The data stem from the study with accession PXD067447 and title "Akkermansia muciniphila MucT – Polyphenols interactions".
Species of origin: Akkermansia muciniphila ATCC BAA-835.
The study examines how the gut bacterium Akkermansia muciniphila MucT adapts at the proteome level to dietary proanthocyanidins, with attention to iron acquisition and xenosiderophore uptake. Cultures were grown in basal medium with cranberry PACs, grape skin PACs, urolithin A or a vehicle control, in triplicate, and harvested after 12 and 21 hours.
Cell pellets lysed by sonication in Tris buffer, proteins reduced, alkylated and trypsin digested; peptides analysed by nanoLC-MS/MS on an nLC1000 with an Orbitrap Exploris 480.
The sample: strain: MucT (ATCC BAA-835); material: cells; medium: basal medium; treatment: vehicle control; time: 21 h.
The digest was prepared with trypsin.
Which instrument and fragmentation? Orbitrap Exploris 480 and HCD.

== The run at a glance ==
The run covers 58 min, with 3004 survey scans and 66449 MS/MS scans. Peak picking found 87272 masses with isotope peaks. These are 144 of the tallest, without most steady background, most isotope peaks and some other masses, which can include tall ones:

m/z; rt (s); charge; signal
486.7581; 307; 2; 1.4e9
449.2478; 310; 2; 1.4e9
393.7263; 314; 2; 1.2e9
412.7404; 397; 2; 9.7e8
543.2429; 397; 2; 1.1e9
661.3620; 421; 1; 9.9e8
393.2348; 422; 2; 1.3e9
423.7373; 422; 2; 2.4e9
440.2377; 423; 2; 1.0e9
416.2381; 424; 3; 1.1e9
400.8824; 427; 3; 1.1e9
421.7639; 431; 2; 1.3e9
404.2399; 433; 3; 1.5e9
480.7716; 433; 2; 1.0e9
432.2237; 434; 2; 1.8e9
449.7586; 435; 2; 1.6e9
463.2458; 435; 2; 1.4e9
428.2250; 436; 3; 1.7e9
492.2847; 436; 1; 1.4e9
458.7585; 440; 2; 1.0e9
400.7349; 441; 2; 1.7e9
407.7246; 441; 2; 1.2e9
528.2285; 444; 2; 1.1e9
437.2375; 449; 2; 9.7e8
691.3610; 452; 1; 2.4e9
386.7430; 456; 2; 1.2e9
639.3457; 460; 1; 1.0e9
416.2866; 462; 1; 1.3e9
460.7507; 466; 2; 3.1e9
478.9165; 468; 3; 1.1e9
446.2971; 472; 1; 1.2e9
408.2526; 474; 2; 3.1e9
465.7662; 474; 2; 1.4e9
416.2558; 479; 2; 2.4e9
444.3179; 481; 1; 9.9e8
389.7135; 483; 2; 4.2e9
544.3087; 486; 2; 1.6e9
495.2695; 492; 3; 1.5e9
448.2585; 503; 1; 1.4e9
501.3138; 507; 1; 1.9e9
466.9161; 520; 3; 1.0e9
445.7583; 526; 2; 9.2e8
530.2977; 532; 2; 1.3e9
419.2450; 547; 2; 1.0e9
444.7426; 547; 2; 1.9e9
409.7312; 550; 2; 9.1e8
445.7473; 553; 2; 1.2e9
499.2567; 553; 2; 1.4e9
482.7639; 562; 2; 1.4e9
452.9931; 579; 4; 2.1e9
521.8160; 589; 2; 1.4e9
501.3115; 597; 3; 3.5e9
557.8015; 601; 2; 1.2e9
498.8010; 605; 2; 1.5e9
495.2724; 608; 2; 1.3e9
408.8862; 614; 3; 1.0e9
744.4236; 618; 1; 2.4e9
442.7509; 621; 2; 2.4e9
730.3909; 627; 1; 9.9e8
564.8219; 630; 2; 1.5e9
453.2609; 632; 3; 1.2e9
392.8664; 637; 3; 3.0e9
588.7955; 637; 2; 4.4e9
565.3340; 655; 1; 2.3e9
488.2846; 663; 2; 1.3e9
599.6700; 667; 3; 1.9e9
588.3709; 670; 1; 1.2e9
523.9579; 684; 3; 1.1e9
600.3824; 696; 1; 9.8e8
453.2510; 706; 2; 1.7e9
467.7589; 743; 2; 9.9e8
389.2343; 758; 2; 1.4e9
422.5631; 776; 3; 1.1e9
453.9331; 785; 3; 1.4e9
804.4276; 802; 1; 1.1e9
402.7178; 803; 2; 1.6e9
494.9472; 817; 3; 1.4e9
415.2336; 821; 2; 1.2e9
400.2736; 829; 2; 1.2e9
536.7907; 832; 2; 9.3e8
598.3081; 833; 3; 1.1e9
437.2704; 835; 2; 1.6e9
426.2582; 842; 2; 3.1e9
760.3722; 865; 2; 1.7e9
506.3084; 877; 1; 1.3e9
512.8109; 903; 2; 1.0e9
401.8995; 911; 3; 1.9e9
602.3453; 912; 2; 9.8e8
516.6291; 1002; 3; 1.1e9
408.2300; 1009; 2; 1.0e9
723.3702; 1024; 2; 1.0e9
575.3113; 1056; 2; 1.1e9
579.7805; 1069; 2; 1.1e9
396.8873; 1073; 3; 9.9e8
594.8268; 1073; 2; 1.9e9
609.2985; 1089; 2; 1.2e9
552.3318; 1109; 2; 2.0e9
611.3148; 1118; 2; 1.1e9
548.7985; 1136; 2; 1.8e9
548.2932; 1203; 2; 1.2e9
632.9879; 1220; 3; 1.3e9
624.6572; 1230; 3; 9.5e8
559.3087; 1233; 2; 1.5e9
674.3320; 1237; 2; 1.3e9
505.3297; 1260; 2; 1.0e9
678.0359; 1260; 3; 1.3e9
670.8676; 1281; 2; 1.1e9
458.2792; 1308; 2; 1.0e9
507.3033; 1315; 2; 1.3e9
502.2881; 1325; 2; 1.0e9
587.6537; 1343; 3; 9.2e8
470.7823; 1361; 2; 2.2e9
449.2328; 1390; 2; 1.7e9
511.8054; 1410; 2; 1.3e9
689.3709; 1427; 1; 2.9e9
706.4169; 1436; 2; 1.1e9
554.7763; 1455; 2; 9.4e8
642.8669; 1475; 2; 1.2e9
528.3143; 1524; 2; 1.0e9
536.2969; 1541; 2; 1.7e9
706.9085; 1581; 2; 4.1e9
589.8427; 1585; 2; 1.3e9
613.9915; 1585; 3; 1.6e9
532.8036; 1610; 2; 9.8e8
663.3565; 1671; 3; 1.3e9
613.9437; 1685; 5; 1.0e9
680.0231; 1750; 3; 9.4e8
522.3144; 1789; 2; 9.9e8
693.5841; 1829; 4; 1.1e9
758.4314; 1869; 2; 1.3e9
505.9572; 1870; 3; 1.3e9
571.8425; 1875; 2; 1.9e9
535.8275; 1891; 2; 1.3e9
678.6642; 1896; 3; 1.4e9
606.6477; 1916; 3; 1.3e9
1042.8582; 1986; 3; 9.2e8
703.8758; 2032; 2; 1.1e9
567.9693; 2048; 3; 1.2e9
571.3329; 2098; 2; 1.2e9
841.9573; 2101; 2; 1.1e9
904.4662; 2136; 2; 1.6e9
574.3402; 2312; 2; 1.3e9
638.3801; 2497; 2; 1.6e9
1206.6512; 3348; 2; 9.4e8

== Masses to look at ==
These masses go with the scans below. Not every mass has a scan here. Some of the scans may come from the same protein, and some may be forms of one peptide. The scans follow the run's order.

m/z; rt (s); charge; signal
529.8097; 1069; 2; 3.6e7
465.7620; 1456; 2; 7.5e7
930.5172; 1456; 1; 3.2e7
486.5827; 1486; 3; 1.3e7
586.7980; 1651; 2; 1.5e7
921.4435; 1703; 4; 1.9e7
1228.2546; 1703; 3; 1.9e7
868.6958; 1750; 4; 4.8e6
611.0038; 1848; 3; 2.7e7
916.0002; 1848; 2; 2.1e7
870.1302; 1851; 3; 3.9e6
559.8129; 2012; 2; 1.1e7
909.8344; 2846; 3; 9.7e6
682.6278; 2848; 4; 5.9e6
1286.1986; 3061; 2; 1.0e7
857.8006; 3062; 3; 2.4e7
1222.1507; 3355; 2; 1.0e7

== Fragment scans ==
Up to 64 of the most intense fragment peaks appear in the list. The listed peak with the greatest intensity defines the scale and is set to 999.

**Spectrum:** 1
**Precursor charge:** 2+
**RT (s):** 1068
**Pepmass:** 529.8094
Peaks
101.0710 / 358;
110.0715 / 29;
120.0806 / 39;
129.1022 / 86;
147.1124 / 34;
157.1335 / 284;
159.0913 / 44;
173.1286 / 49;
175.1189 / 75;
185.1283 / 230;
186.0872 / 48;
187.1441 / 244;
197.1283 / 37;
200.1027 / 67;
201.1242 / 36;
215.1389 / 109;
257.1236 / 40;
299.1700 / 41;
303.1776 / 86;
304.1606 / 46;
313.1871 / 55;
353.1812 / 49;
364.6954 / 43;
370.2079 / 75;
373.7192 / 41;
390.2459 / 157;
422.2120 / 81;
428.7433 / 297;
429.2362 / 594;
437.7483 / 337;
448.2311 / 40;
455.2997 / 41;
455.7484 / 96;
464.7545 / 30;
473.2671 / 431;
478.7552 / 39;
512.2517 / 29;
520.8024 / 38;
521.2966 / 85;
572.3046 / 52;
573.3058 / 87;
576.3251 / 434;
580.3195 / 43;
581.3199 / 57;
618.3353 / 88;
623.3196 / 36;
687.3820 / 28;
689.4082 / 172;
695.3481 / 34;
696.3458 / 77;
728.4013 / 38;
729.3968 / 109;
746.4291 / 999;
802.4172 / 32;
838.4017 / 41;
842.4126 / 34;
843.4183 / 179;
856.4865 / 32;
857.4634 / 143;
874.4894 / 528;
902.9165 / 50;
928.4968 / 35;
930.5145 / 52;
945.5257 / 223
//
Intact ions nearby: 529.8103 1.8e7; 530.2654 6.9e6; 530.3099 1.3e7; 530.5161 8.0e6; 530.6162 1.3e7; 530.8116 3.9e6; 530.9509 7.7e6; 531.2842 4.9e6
Potential peptides:
* LAQGLWSRK (very strong)
From: Enterotoxin (Amuc_0216, B2UMB0)
Explained peaks:
101.0710: Q immonium
129.1022: y1-H2O
147.1124: y1
157.1335: a2
159.0913: W immonium
185.1283: b2
186.0872: int. QG
200.1027: int. AQ
257.1236: int. AQG
299.1700: int. QGL
313.1871: b3
353.1812: b4-NH3
370.2079: b4
373.7192: y6²⁺
390.2459: y3
428.7433: y7-H2O²⁺
429.2362: y7-NH3²⁺
437.7483: y7²⁺
464.7545: y8-NH3²⁺
473.2671: y8²⁺
520.8024: precursor-H2O²⁺
521.2966: precursor-NH3²⁺
576.3251: y4
689.4082: y5
729.3968: y6-NH3
746.4291: y6
856.4865: y7-H2O
857.4634: y7-NH3
874.4894: y7
928.4968: y8-NH3
945.5257: y8

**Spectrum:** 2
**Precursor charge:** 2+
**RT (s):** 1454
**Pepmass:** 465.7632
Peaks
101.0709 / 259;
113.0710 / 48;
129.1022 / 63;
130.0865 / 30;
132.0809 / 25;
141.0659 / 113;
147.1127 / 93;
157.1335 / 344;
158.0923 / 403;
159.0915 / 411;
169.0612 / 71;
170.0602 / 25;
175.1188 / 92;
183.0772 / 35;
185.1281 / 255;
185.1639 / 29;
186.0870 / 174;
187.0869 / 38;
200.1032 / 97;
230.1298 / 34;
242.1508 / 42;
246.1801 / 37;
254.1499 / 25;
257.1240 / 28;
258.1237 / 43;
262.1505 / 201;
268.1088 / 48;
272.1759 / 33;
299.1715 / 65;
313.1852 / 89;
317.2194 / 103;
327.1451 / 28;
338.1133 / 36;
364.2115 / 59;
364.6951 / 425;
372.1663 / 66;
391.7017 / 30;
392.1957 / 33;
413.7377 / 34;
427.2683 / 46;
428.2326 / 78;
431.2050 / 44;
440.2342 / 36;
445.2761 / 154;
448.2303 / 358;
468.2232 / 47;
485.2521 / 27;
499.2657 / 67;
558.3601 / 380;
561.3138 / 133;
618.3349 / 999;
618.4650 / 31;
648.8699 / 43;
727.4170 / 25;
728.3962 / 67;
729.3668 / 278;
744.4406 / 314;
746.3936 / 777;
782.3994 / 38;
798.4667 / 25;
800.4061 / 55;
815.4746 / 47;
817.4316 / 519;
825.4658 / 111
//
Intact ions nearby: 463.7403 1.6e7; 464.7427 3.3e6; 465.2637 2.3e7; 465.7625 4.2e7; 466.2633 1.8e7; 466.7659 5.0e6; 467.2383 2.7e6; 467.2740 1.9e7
Compared with scan 1, this peptide measures about 128.09 Da lighter. Shared peaks include that scan's b2 and b3. Shifted by that mass: scan 1's y3 to 262.1505 (y2 here), y4 to 448.2303 (y3 here), y5 to 561.3138 (y4 here), y6 to 618.3349 (y5 here), y7 to 746.3936 (y6 here).
Potential peptides:
* LAQGLWSR (very strong)
From: Enterotoxin (Amuc_0216, B2UMB0)
Explained peaks:
101.0709: Q immonium
157.1335: a2
158.0923: y1-NH3
159.0915: W immonium
175.1188: y1
185.1281: b2
186.0870: int. QG
200.1032: int. AQ
257.1240: int. AQG
262.1505: y2
299.1715: int. QGL
313.1852: b3
364.6951: y6-H2O²⁺
431.2050: y3-NH3
448.2303: y3
485.2521: int. QGLW
561.3138: y4
618.3349: y5
729.3668: y6-NH3
746.3936: y6
800.4061: y7-NH3
817.4316: y7

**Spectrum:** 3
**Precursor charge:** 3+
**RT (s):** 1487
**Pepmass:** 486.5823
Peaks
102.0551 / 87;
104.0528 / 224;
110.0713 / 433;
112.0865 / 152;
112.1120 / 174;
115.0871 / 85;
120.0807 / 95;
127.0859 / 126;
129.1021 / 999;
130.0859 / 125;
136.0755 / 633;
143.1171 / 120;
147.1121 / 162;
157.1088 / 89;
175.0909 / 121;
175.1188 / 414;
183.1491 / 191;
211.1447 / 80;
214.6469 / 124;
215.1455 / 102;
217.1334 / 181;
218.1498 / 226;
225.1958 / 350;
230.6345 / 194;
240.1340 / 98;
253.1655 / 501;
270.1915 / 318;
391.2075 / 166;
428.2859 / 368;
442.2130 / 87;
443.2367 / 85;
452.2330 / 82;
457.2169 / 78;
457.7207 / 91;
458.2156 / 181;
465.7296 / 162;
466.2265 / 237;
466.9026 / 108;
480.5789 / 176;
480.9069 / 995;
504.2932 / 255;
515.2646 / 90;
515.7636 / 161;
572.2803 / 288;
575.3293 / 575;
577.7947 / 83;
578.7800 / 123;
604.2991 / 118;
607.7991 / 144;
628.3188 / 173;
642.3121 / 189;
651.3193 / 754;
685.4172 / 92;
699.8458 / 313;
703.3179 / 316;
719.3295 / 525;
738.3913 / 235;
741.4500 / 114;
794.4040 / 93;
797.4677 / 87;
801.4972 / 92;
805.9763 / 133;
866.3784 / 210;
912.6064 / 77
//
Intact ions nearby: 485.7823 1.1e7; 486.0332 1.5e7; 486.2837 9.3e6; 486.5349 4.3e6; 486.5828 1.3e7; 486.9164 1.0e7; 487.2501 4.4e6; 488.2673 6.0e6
Potential peptides:
* RSFLAYMERER (very strong)
From: Enterotoxin (Amuc_0216, B2UMB0)
Explained peaks:
102.0551: E immonium
104.0528: M immonium
112.0865: R-NH3 immonium
120.0807: F immonium
136.0755: Y immonium
157.1088: y1-H2O
175.1188: y1
230.6345: y3²⁺
391.2075: b3
442.2130: y6²⁺
443.2367: y3-NH3
480.5789: precursor-H2O³⁺
480.9069: precursor-NH3³⁺
504.2932: b4
572.2803: y4-NH3
575.3293: b5
577.7947: b9²⁺
607.7991: y9²⁺
642.3121: b10²⁺
651.3193: y10²⁺
703.3179: y5-NH3
738.3913: b6
866.3784: y6-NH3

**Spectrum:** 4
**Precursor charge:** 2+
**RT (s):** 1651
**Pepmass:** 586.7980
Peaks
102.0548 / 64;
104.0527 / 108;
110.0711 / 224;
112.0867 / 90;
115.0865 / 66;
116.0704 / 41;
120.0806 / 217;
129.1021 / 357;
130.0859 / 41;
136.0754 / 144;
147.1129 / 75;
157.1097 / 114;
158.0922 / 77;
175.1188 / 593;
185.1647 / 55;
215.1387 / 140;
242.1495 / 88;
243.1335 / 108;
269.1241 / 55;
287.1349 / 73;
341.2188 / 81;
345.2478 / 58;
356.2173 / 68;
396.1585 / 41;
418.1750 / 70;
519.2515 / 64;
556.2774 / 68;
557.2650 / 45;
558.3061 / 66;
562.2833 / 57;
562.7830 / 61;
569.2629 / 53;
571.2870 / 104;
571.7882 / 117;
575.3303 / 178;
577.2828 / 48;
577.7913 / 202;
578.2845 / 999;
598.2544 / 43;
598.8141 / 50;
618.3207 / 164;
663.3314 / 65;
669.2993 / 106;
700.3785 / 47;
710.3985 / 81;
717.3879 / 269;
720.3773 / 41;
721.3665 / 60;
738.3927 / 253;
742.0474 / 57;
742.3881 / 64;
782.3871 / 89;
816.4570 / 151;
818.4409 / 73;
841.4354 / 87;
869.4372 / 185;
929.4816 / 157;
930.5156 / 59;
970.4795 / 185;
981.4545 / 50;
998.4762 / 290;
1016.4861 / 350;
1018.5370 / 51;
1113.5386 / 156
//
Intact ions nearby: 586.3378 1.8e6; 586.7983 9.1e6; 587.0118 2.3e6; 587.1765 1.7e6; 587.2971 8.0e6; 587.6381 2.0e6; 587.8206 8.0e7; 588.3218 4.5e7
Relative to scan 3, this peptide measures about 285.14 Da lighter. Shared peaks include scan 3's b5, b6 and y1.
Potential peptides:
* RSFLAYMER (very strong)
From: Enterotoxin (Amuc_0216, B2UMB0)
Explained peaks:
102.0548: E immonium
104.0527: M immonium
112.0867: R-NH3 immonium
120.0806: F immonium
136.0754: Y immonium
157.1097: y1-H2O
158.0922: y1-NH3
175.1188: y1
287.1349: y2-NH3
418.1750: y3-NH3
558.3061: b5-NH3
575.3303: b5
577.7913: precursor-H2O²⁺
578.2845: precursor-NH3²⁺
669.2993: y5
710.3985: a6
720.3773: b6-H2O
721.3665: b6-NH3
738.3927: b6
782.3871: y6
841.4354: a7
869.4372: b7
970.4795: a8
981.4545: b8-NH3
998.4762: b8
1016.4861: y8

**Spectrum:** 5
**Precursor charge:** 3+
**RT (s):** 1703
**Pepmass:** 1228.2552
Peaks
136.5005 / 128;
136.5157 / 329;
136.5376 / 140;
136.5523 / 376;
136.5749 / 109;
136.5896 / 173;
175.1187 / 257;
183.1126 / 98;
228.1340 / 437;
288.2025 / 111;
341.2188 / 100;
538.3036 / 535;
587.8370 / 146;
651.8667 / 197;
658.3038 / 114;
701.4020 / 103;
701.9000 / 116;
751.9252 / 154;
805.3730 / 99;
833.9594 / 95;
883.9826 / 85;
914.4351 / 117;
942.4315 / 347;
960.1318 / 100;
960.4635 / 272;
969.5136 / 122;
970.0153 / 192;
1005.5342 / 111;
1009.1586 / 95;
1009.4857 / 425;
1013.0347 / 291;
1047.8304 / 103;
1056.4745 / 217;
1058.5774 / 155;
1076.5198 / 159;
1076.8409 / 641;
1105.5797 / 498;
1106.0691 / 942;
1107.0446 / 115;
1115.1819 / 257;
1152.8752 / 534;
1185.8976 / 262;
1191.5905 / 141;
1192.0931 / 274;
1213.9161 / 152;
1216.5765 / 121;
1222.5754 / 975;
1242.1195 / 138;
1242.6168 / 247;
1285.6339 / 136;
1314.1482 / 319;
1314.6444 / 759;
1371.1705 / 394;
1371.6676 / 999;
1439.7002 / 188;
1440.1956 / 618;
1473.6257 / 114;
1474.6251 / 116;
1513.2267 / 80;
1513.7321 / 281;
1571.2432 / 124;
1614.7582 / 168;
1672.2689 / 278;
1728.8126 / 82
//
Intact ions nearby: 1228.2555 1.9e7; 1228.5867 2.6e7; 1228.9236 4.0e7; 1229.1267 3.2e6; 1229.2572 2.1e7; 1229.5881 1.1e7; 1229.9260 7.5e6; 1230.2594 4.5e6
Potential peptides:
* GAVLDSDFHNGSTGDSNAGNTYTVQVPSRGNYILR (very strong)
From: Enterotoxin (Amuc_0216, B2UMB0)
Explained peaks:
175.1187: y1
228.1340: b3
288.2025: y2
341.2188: b4
538.3036: y9²⁺
587.8370: y10²⁺
651.8667: y11²⁺
658.3038: b7
701.4020: y12²⁺
701.9000: y12²⁺+i
751.9252: y13²⁺
805.3730: b8
883.9826: y15²⁺
914.4351: a9
942.4315: b9
969.5136: y17²⁺
970.0153: y17²⁺+i
1056.4745: b10
1058.5774: y9-NH3
1105.5797: y20²⁺
1191.5905: y22²⁺
1192.0931: y22²⁺+i
1222.5754: precursor-NH3³⁺
1242.1195: y23²⁺
1242.6168: y23²⁺+i
1285.6339: y24²⁺
1314.1482: y25²⁺
1314.6444: y25²⁺+i
1371.1705: y26²⁺
1371.6676: y26²⁺+i
1439.7002: y27²⁺
1440.1956: y27²⁺+i
1473.6257: b15
1474.6251: b15+i
1513.2267: y28²⁺

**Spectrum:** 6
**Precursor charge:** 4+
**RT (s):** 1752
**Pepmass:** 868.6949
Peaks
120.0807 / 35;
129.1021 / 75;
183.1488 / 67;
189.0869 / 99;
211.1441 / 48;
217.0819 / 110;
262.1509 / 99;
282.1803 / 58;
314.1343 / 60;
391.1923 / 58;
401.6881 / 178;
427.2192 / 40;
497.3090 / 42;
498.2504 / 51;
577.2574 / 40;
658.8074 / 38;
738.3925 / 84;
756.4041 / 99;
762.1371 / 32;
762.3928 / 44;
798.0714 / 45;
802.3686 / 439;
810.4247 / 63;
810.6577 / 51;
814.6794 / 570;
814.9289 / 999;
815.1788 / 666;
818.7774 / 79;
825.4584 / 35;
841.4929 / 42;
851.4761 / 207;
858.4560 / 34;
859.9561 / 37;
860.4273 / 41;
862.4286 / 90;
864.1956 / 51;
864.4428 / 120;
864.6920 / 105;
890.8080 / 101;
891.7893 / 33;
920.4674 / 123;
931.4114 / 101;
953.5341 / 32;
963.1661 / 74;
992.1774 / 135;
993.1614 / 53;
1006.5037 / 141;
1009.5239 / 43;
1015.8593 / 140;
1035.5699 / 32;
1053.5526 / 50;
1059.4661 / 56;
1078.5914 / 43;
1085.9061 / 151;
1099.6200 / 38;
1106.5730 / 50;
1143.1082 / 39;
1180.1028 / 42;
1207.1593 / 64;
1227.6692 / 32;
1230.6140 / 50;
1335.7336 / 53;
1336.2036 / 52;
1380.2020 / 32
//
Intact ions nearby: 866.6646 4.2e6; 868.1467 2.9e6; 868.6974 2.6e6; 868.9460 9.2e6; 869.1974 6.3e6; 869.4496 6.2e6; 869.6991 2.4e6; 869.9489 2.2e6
Potential peptides:
* SEPIASKGEITFSLPVRTLEEKQEPQADESR (very strong)
From: Enterotoxin (Amuc_0216, B2UMB0)
Explained peaks:
120.0807: F immonium
183.1488: int. PI-CO
189.0869: a2
211.1441: int. PI
217.0819: b2
262.1509: y2
282.1803: int. PIA
314.1343: b3
391.1923: y3
401.6881: y7²⁺
427.2192: b4
497.3090: int. PIASK
498.2504: b5
577.2574: y5
658.8074: y11²⁺
762.3928: b21³⁺
802.3686: y7
814.6794: y29⁴⁺
814.9289: y29⁴⁺+i
815.1788: y29⁴⁺+2i
858.4560: y22³⁺
864.1956: precursor-H2O⁴⁺
864.4428: precursor-NH3⁴⁺
864.6920: precursor-NH3⁴⁺+i
890.8080: b24³⁺
920.4674: y24³⁺
931.4114: y8
963.1661: y25³⁺
992.1774: y26³⁺
1006.5037: y17²⁺
1015.8593: y27³⁺
1053.5526: y28³⁺
1059.4661: y9
1078.5914: b20²⁺
1085.9061: y29³⁺
1106.5730: y19²⁺
1143.1082: b21²⁺
1180.1028: y20²⁺
1207.1593: b22²⁺
1230.6140: y21²⁺
1380.2020: y24²⁺

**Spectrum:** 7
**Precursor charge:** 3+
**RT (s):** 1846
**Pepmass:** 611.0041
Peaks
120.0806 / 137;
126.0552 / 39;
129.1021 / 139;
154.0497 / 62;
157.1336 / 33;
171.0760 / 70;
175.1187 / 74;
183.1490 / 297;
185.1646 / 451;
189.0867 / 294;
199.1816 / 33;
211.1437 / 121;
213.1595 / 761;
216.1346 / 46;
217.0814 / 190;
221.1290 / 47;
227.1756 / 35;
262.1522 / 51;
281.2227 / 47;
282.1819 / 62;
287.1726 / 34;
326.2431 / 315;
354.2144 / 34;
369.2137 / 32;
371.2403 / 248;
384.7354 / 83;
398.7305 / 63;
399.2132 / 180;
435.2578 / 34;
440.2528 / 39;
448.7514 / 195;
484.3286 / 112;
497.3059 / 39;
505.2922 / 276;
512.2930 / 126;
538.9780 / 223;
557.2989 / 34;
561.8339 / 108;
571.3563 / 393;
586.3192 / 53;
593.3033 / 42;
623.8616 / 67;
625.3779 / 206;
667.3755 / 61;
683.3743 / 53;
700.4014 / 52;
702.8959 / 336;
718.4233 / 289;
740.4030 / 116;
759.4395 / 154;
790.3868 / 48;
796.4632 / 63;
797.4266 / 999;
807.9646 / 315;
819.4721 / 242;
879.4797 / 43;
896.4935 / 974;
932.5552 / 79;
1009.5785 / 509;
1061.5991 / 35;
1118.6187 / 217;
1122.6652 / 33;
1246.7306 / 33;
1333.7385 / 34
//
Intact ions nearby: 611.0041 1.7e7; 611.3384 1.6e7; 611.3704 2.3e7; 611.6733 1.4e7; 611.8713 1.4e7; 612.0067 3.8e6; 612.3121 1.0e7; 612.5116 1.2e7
Potential peptides:
* SEPIASKGEITFSLPVR (very strong)
From: Enterotoxin (Amuc_0216, B2UMB0)
Explained peaks:
120.0806: F immonium
175.1187: y1
189.0867: a2
217.0814: b2
282.1819: int. PIA
287.1726: int. ASK
354.2144: y3-NH3
369.2137: int. PIAS
371.2403: y3
484.3286: y4
497.3059: int. PIASK
538.9780: y15³⁺
557.2989: b11²⁺
571.3563: y5
623.8616: y11²⁺
667.3755: y12²⁺
702.8959: y13²⁺
718.4233: y6
759.4395: y14²⁺
807.9646: y15²⁺
819.4721: y7
932.5552: y8
1061.5991: y9
1118.6187: y10
1333.7385: y12
Probable second peptide in the scan: VLIVGDILHSR, 2+, precursor 611.37. Ions: b2 213.1595, y2 262.1522, b3 326.2431, y3 399.2132, y4 512.2930, y5 625.3779, y6 740.4030, y7 797.4266, y8 896.4935, y9 1009.5785, y10 1122.6652

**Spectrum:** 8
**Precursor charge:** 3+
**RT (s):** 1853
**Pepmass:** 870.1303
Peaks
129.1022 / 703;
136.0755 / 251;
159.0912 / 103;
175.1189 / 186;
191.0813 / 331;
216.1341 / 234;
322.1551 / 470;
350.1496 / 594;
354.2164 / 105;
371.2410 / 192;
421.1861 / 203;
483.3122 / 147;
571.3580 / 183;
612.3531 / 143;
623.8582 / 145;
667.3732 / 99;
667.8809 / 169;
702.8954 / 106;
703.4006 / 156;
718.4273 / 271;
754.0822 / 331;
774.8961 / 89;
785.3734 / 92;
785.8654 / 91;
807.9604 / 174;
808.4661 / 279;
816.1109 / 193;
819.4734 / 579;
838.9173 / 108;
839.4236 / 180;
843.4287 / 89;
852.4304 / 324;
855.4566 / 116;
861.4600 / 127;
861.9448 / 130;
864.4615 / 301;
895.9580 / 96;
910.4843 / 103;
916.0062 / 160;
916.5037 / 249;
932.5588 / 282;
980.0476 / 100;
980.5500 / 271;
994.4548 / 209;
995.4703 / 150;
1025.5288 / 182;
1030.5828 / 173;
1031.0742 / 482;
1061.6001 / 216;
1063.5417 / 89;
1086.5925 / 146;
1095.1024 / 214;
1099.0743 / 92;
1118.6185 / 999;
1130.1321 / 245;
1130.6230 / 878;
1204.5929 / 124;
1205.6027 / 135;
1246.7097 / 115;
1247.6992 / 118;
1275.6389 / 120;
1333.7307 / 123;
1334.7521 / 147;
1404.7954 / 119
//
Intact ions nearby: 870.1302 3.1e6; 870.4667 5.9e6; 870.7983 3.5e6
Against scan 7, the neutral mass is about 777.38 Da heavier. Recurring here: that scan's y8, y9, y10, y11²⁺, y12, y12²⁺, y13²⁺ and y15²⁺. Moved by the same mass: scan 7's b2 to 994.4548 (b8 here).
Potential peptides:
* YWAQTKSEPIASKGEITFSLPVR (very strong)
From: Enterotoxin (Amuc_0216, B2UMB0)
Explained peaks:
136.0755: Y immonium
159.0912: W immonium
175.1189: y1
216.1341: int. KS
322.1551: a2
350.1496: b2
354.2164: y3-NH3
371.2410: y3
421.1861: b3
571.3580: y5
623.8582: y11²⁺
667.3732: y12²⁺
702.8954: y13²⁺
703.4006: y13²⁺+i
718.4273: y6
807.9604: y15²⁺
808.4661: y15²⁺+i
819.4734: y7
838.9173: b15²⁺
839.4236: b15²⁺+i
864.4615: precursor-NH3³⁺
916.0062: y17²⁺
916.5037: y17²⁺+i
932.5588: y8
980.0476: y18²⁺
994.4548: b8
1030.5828: y19²⁺
1061.6001: y9
1118.6185: y10
1130.1321: y21²⁺
1204.5929: b10
1205.6027: b10+i
1246.7097: y11
1275.6389: b11
1333.7307: y12
1404.7954: y13

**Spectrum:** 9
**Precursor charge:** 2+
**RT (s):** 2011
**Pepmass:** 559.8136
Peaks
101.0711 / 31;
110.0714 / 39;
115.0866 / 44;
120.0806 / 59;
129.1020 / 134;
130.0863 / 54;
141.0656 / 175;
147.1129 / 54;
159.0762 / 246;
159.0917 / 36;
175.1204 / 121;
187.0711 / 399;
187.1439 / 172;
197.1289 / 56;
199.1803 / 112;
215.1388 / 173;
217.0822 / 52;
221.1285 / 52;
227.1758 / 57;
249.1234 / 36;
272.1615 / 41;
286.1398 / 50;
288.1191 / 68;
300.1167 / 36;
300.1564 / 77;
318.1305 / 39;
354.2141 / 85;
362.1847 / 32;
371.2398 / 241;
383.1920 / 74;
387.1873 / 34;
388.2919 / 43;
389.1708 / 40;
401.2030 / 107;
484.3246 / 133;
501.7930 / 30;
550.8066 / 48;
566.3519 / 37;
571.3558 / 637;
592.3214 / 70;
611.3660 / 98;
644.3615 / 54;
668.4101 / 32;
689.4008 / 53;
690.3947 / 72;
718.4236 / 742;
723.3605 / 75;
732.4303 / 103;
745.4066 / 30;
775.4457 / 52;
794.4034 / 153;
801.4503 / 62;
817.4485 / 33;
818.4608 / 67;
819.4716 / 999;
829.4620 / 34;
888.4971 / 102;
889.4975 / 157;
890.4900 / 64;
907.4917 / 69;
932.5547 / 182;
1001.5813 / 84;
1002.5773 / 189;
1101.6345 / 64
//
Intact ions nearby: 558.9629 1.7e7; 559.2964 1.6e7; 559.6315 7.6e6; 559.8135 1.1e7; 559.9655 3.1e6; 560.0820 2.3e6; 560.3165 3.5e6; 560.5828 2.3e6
Relative to scan 7, the neutral mass is about 712.38 Da lighter. Shared peaks include scan 7's y1, y3, y4, y5, y6, y7 and y8.
Potential peptides:
* GEITFSLPVR (very strong)
From: Enterotoxin (Amuc_0216, B2UMB0)
Explained peaks:
120.0806: F immonium
159.0762: a2
175.1204: y1
187.0711: b2
187.1439: int. IT-CO
197.1289: int. PV
215.1388: int. IT
221.1285: int. TF-CO
249.1234: int. TF
272.1615: a3
300.1564: b3
354.2141: y3-NH3
371.2398: y3
383.1920: b4-H2O
401.2030: b4
484.3246: y4
550.8066: precursor-H2O²⁺
571.3558: y5
718.4236: y6
819.4716: y7
932.5547: y8
Probable second peptide in the scan: ADTTDAVLAQWDKIK, 3+, precursor 558.96. Ions: y1 147.1129, b3 288.1191, y3 388.2919, y5 689.4008, y7 888.4971, y8 1001.5813

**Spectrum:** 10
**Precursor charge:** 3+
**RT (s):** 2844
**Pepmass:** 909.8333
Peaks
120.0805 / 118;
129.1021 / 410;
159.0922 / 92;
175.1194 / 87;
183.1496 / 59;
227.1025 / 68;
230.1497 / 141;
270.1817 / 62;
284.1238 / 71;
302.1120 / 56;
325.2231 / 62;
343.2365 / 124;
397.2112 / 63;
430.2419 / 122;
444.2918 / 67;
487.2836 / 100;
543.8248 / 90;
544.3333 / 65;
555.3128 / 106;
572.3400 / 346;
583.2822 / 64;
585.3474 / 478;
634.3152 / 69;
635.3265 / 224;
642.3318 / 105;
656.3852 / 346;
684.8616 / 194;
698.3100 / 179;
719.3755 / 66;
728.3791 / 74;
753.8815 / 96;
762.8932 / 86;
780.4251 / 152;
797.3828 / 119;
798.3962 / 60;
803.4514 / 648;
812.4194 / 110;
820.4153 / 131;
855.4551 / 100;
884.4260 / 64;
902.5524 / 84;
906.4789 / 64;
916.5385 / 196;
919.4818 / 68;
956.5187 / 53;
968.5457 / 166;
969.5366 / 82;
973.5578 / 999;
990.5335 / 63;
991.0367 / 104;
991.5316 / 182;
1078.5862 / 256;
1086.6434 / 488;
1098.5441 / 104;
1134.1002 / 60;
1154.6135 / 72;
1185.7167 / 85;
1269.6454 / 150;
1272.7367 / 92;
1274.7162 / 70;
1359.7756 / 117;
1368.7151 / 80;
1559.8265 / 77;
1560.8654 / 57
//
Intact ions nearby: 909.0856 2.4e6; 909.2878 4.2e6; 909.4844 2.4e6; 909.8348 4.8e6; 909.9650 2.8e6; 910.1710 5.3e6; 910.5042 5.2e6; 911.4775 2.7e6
Potential peptides:
* KTTLQPGEIWDVSSVLGIFAPGQKR (very strong)
From: Enterotoxin (Amuc_0216, B2UMB0)
Explained peaks:
120.0805: F immonium
159.0922: W immonium
175.1194: y1
230.1497: b2
270.1817: int. VLG
284.1238: int. PGE
302.1120: int. WD
397.2112: int. PGEI
487.2836: y9²⁺
543.8248: y10²⁺
555.3128: b5-NH3
572.3400: b5
585.3474: y5
635.3265: b11²⁺
656.3852: y6
684.8616: b12²⁺
698.3100: int. PGEIWD
719.3755: b13-H2O²⁺
728.3791: b13²⁺
762.8932: b14-H2O²⁺
803.4514: y7
812.4194: b15-H2O²⁺
855.4551: b8
906.4789: b17²⁺
916.5385: y8
968.5457: b9
973.5578: y9
1078.5862: y20²⁺
1086.6434: y10
1134.1002: y21-NH3²⁺
1154.6135: b10
1185.7167: y11
1269.6454: b11
1272.7367: y12
1359.7756: y13
1368.7151: b12

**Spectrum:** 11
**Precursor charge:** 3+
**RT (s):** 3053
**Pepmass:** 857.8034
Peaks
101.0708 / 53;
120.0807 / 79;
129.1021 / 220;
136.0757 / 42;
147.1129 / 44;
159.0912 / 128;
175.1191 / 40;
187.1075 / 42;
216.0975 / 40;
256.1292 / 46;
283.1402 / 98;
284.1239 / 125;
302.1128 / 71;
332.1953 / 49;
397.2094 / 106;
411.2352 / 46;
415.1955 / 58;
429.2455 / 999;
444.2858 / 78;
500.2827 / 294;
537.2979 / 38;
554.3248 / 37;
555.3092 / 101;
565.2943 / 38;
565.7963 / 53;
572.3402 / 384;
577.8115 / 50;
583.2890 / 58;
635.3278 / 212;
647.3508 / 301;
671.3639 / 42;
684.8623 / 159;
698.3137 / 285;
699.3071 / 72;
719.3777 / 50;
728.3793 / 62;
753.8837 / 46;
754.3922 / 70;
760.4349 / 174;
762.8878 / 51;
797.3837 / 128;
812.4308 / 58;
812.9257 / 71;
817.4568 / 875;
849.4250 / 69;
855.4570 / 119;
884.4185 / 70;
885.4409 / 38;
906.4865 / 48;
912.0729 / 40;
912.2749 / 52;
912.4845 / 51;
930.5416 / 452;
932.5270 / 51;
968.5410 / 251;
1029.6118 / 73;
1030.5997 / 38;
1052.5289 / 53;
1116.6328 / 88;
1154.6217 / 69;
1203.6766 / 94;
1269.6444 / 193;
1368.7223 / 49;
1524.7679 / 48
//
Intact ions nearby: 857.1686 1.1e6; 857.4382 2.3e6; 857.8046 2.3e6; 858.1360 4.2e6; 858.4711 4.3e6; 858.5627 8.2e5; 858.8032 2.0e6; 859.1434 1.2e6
Compared with scan 10, the neutral mass is about 156.09 Da lighter. Recurring here: scan 10's b9, b10, b11, b11²⁺, b12, b12²⁺, b13²⁺ and b17²⁺. Shifted by that mass: scan 10's y6 to 500.2827 (y5 here), y7 to 647.3508 (y6 here), y8 to 760.4349 (y7 here), y9 to 817.4568 (y8 here), y10 to 930.5416 (y9 here).
Potential peptides:
* KTTLQPGEIWDVSSVLGIFAPGQK (very strong)
From: Enterotoxin (Amuc_0216, B2UMB0)
Explained peaks:
101.0708: Q immonium
120.0807: F immonium
129.1021: y1-H2O
147.1129: y1
159.0912: W immonium
187.1075: int. VS
283.1402: int. QPG
284.1239: int. PGE
302.1128: int. WD
332.1953: y3
397.2094: int. PGEI
411.2352: y4-H2O
415.1955: int. IWD
429.2455: y4
444.2858: b4
500.2827: y5
554.3248: b5-H2O
555.3092: b5-NH3
572.3402: b5
577.8115: b10²⁺
583.2890: int. PGEIW
635.3278: b11²⁺
647.3508: y6
684.8623: b12²⁺
698.3137: int. PGEIWD
719.3777: b13-H2O²⁺
728.3793: b13²⁺
760.4349: y7
762.8878: b14-H2O²⁺
812.4308: b15-H2O²⁺
812.9257: b15-H2O²⁺+i
817.4568: y8
855.4570: b8
906.4865: b17²⁺
930.5416: y9
968.5410: b9
1029.6118: y10
1116.6328: y11
1154.6217: b10
1203.6766: y12
1269.6444: b11
1368.7223: b12
1524.7679: b14-H2O

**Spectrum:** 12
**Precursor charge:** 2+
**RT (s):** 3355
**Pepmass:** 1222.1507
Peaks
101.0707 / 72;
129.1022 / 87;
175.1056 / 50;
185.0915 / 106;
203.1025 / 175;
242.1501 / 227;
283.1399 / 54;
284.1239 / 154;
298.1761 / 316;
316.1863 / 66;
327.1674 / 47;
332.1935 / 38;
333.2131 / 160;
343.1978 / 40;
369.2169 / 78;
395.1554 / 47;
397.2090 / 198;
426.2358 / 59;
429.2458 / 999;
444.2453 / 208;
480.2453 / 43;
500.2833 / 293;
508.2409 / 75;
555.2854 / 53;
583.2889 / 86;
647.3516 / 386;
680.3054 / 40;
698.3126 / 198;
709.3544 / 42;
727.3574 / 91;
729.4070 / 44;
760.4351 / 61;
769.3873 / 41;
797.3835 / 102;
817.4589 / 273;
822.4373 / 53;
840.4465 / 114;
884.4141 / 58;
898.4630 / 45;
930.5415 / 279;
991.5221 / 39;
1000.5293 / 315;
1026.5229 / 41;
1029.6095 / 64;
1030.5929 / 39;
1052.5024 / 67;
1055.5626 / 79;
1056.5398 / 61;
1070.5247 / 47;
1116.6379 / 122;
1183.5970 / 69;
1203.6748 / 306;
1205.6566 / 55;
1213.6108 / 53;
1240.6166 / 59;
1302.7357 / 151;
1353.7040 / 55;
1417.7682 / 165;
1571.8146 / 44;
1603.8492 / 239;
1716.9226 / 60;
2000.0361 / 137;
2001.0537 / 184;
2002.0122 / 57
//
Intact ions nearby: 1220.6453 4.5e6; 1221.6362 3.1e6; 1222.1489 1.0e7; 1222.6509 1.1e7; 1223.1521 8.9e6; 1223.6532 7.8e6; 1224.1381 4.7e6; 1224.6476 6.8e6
Against scan 11, the neutral mass is about 128.10 Da lighter. Shared peaks include that scan's y5, y6, y7, y8, y9, y10, y11 and y12. Moved by the same mass: scan 11's b4 to 316.1863 (b3 here), b5 to 444.2453 (b4 here), b8 to 727.3574 (b7 here), b9 to 840.4465 (b8 here), b10 to 1026.5229 (b9 here).
Potential peptides:
* TTLQPGEIWDVSSVLGIFAPGQK (very strong)
From: Enterotoxin (Amuc_0216, B2UMB0)
Explained peaks:
101.0707: Q immonium
129.1022: y1-H2O
175.1056: a2
185.0915: b2-H2O
203.1025: b2
242.1501: int. LQ
283.1399: int. QPG
284.1239: int. PGE
298.1761: b3-H2O
316.1863: b3
332.1935: y3
343.1978: int. TLQ
397.2090: int. PGEI
426.2358: b4-H2O
429.2458: y4
444.2453: b4
500.2833: y5
583.2889: int. PGEIW
647.3516: y6
698.3126: int. PGEIWD
709.3544: b7-H2O
727.3574: b7
760.4351: y7
817.4589: y8
822.4373: b8-H2O
840.4465: b8
930.5415: y9
991.5221: y19-H2O²⁺
1000.5293: y19²⁺
1026.5229: b9
1029.6095: y10
1116.6379: y11
1203.6748: y12
1240.6166: b11
1302.7357: y13
1417.7682: y14
1603.8492: y15
1716.9226: y16
2000.0361: y19
2001.0537: y19+i

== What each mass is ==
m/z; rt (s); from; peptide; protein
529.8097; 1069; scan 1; LAQGLWSRK; Enterotoxin (B2UMB0)
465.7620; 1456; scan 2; LAQGLWSR; Enterotoxin (B2UMB0)
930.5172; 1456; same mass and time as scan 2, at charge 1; LAQGLWSR; Enterotoxin (B2UMB0)
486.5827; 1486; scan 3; RSFLAYMERER; Enterotoxin (B2UMB0)
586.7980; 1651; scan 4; RSFLAYMER; Enterotoxin (B2UMB0)
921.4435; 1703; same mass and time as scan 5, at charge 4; GAVLDSDFHNGSTGDSNAGNTYTVQVPSRGNYILR; Enterotoxin (B2UMB0)
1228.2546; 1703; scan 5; GAVLDSDFHNGSTGDSNAGNTYTVQVPSRGNYILR; Enterotoxin (B2UMB0)
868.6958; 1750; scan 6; SEPIASKGEITFSLPVRTLEEKQEPQADESR; Enterotoxin (B2UMB0)
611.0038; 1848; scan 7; SEPIASKGEITFSLPVR; Enterotoxin (B2UMB0)
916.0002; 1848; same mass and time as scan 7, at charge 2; SEPIASKGEITFSLPVR; Enterotoxin (B2UMB0)
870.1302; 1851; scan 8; YWAQTKSEPIASKGEITFSLPVR; Enterotoxin (B2UMB0)
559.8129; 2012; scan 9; GEITFSLPVR; Enterotoxin (B2UMB0)
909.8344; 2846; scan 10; KTTLQPGEIWDVSSVLGIFAPGQKR; Enterotoxin (B2UMB0)
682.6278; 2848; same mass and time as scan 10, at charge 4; KTTLQPGEIWDVSSVLGIFAPGQKR; Enterotoxin (B2UMB0)
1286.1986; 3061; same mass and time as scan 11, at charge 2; KTTLQPGEIWDVSSVLGIFAPGQK; Enterotoxin (B2UMB0)
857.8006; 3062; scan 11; KTTLQPGEIWDVSSVLGIFAPGQK; Enterotoxin (B2UMB0)
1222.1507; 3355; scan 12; TTLQPGEIWDVSSVLGIFAPGQK; Enterotoxin (B2UMB0)

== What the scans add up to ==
- Scans 1, 2, 3, 4, 5, 6, 7, 8, 9, 10, 11 and 12: 12 peptides of Enterotoxin (Amuc_0216, B2UMB0). These scans cover residues 296-411 of its 845 residues.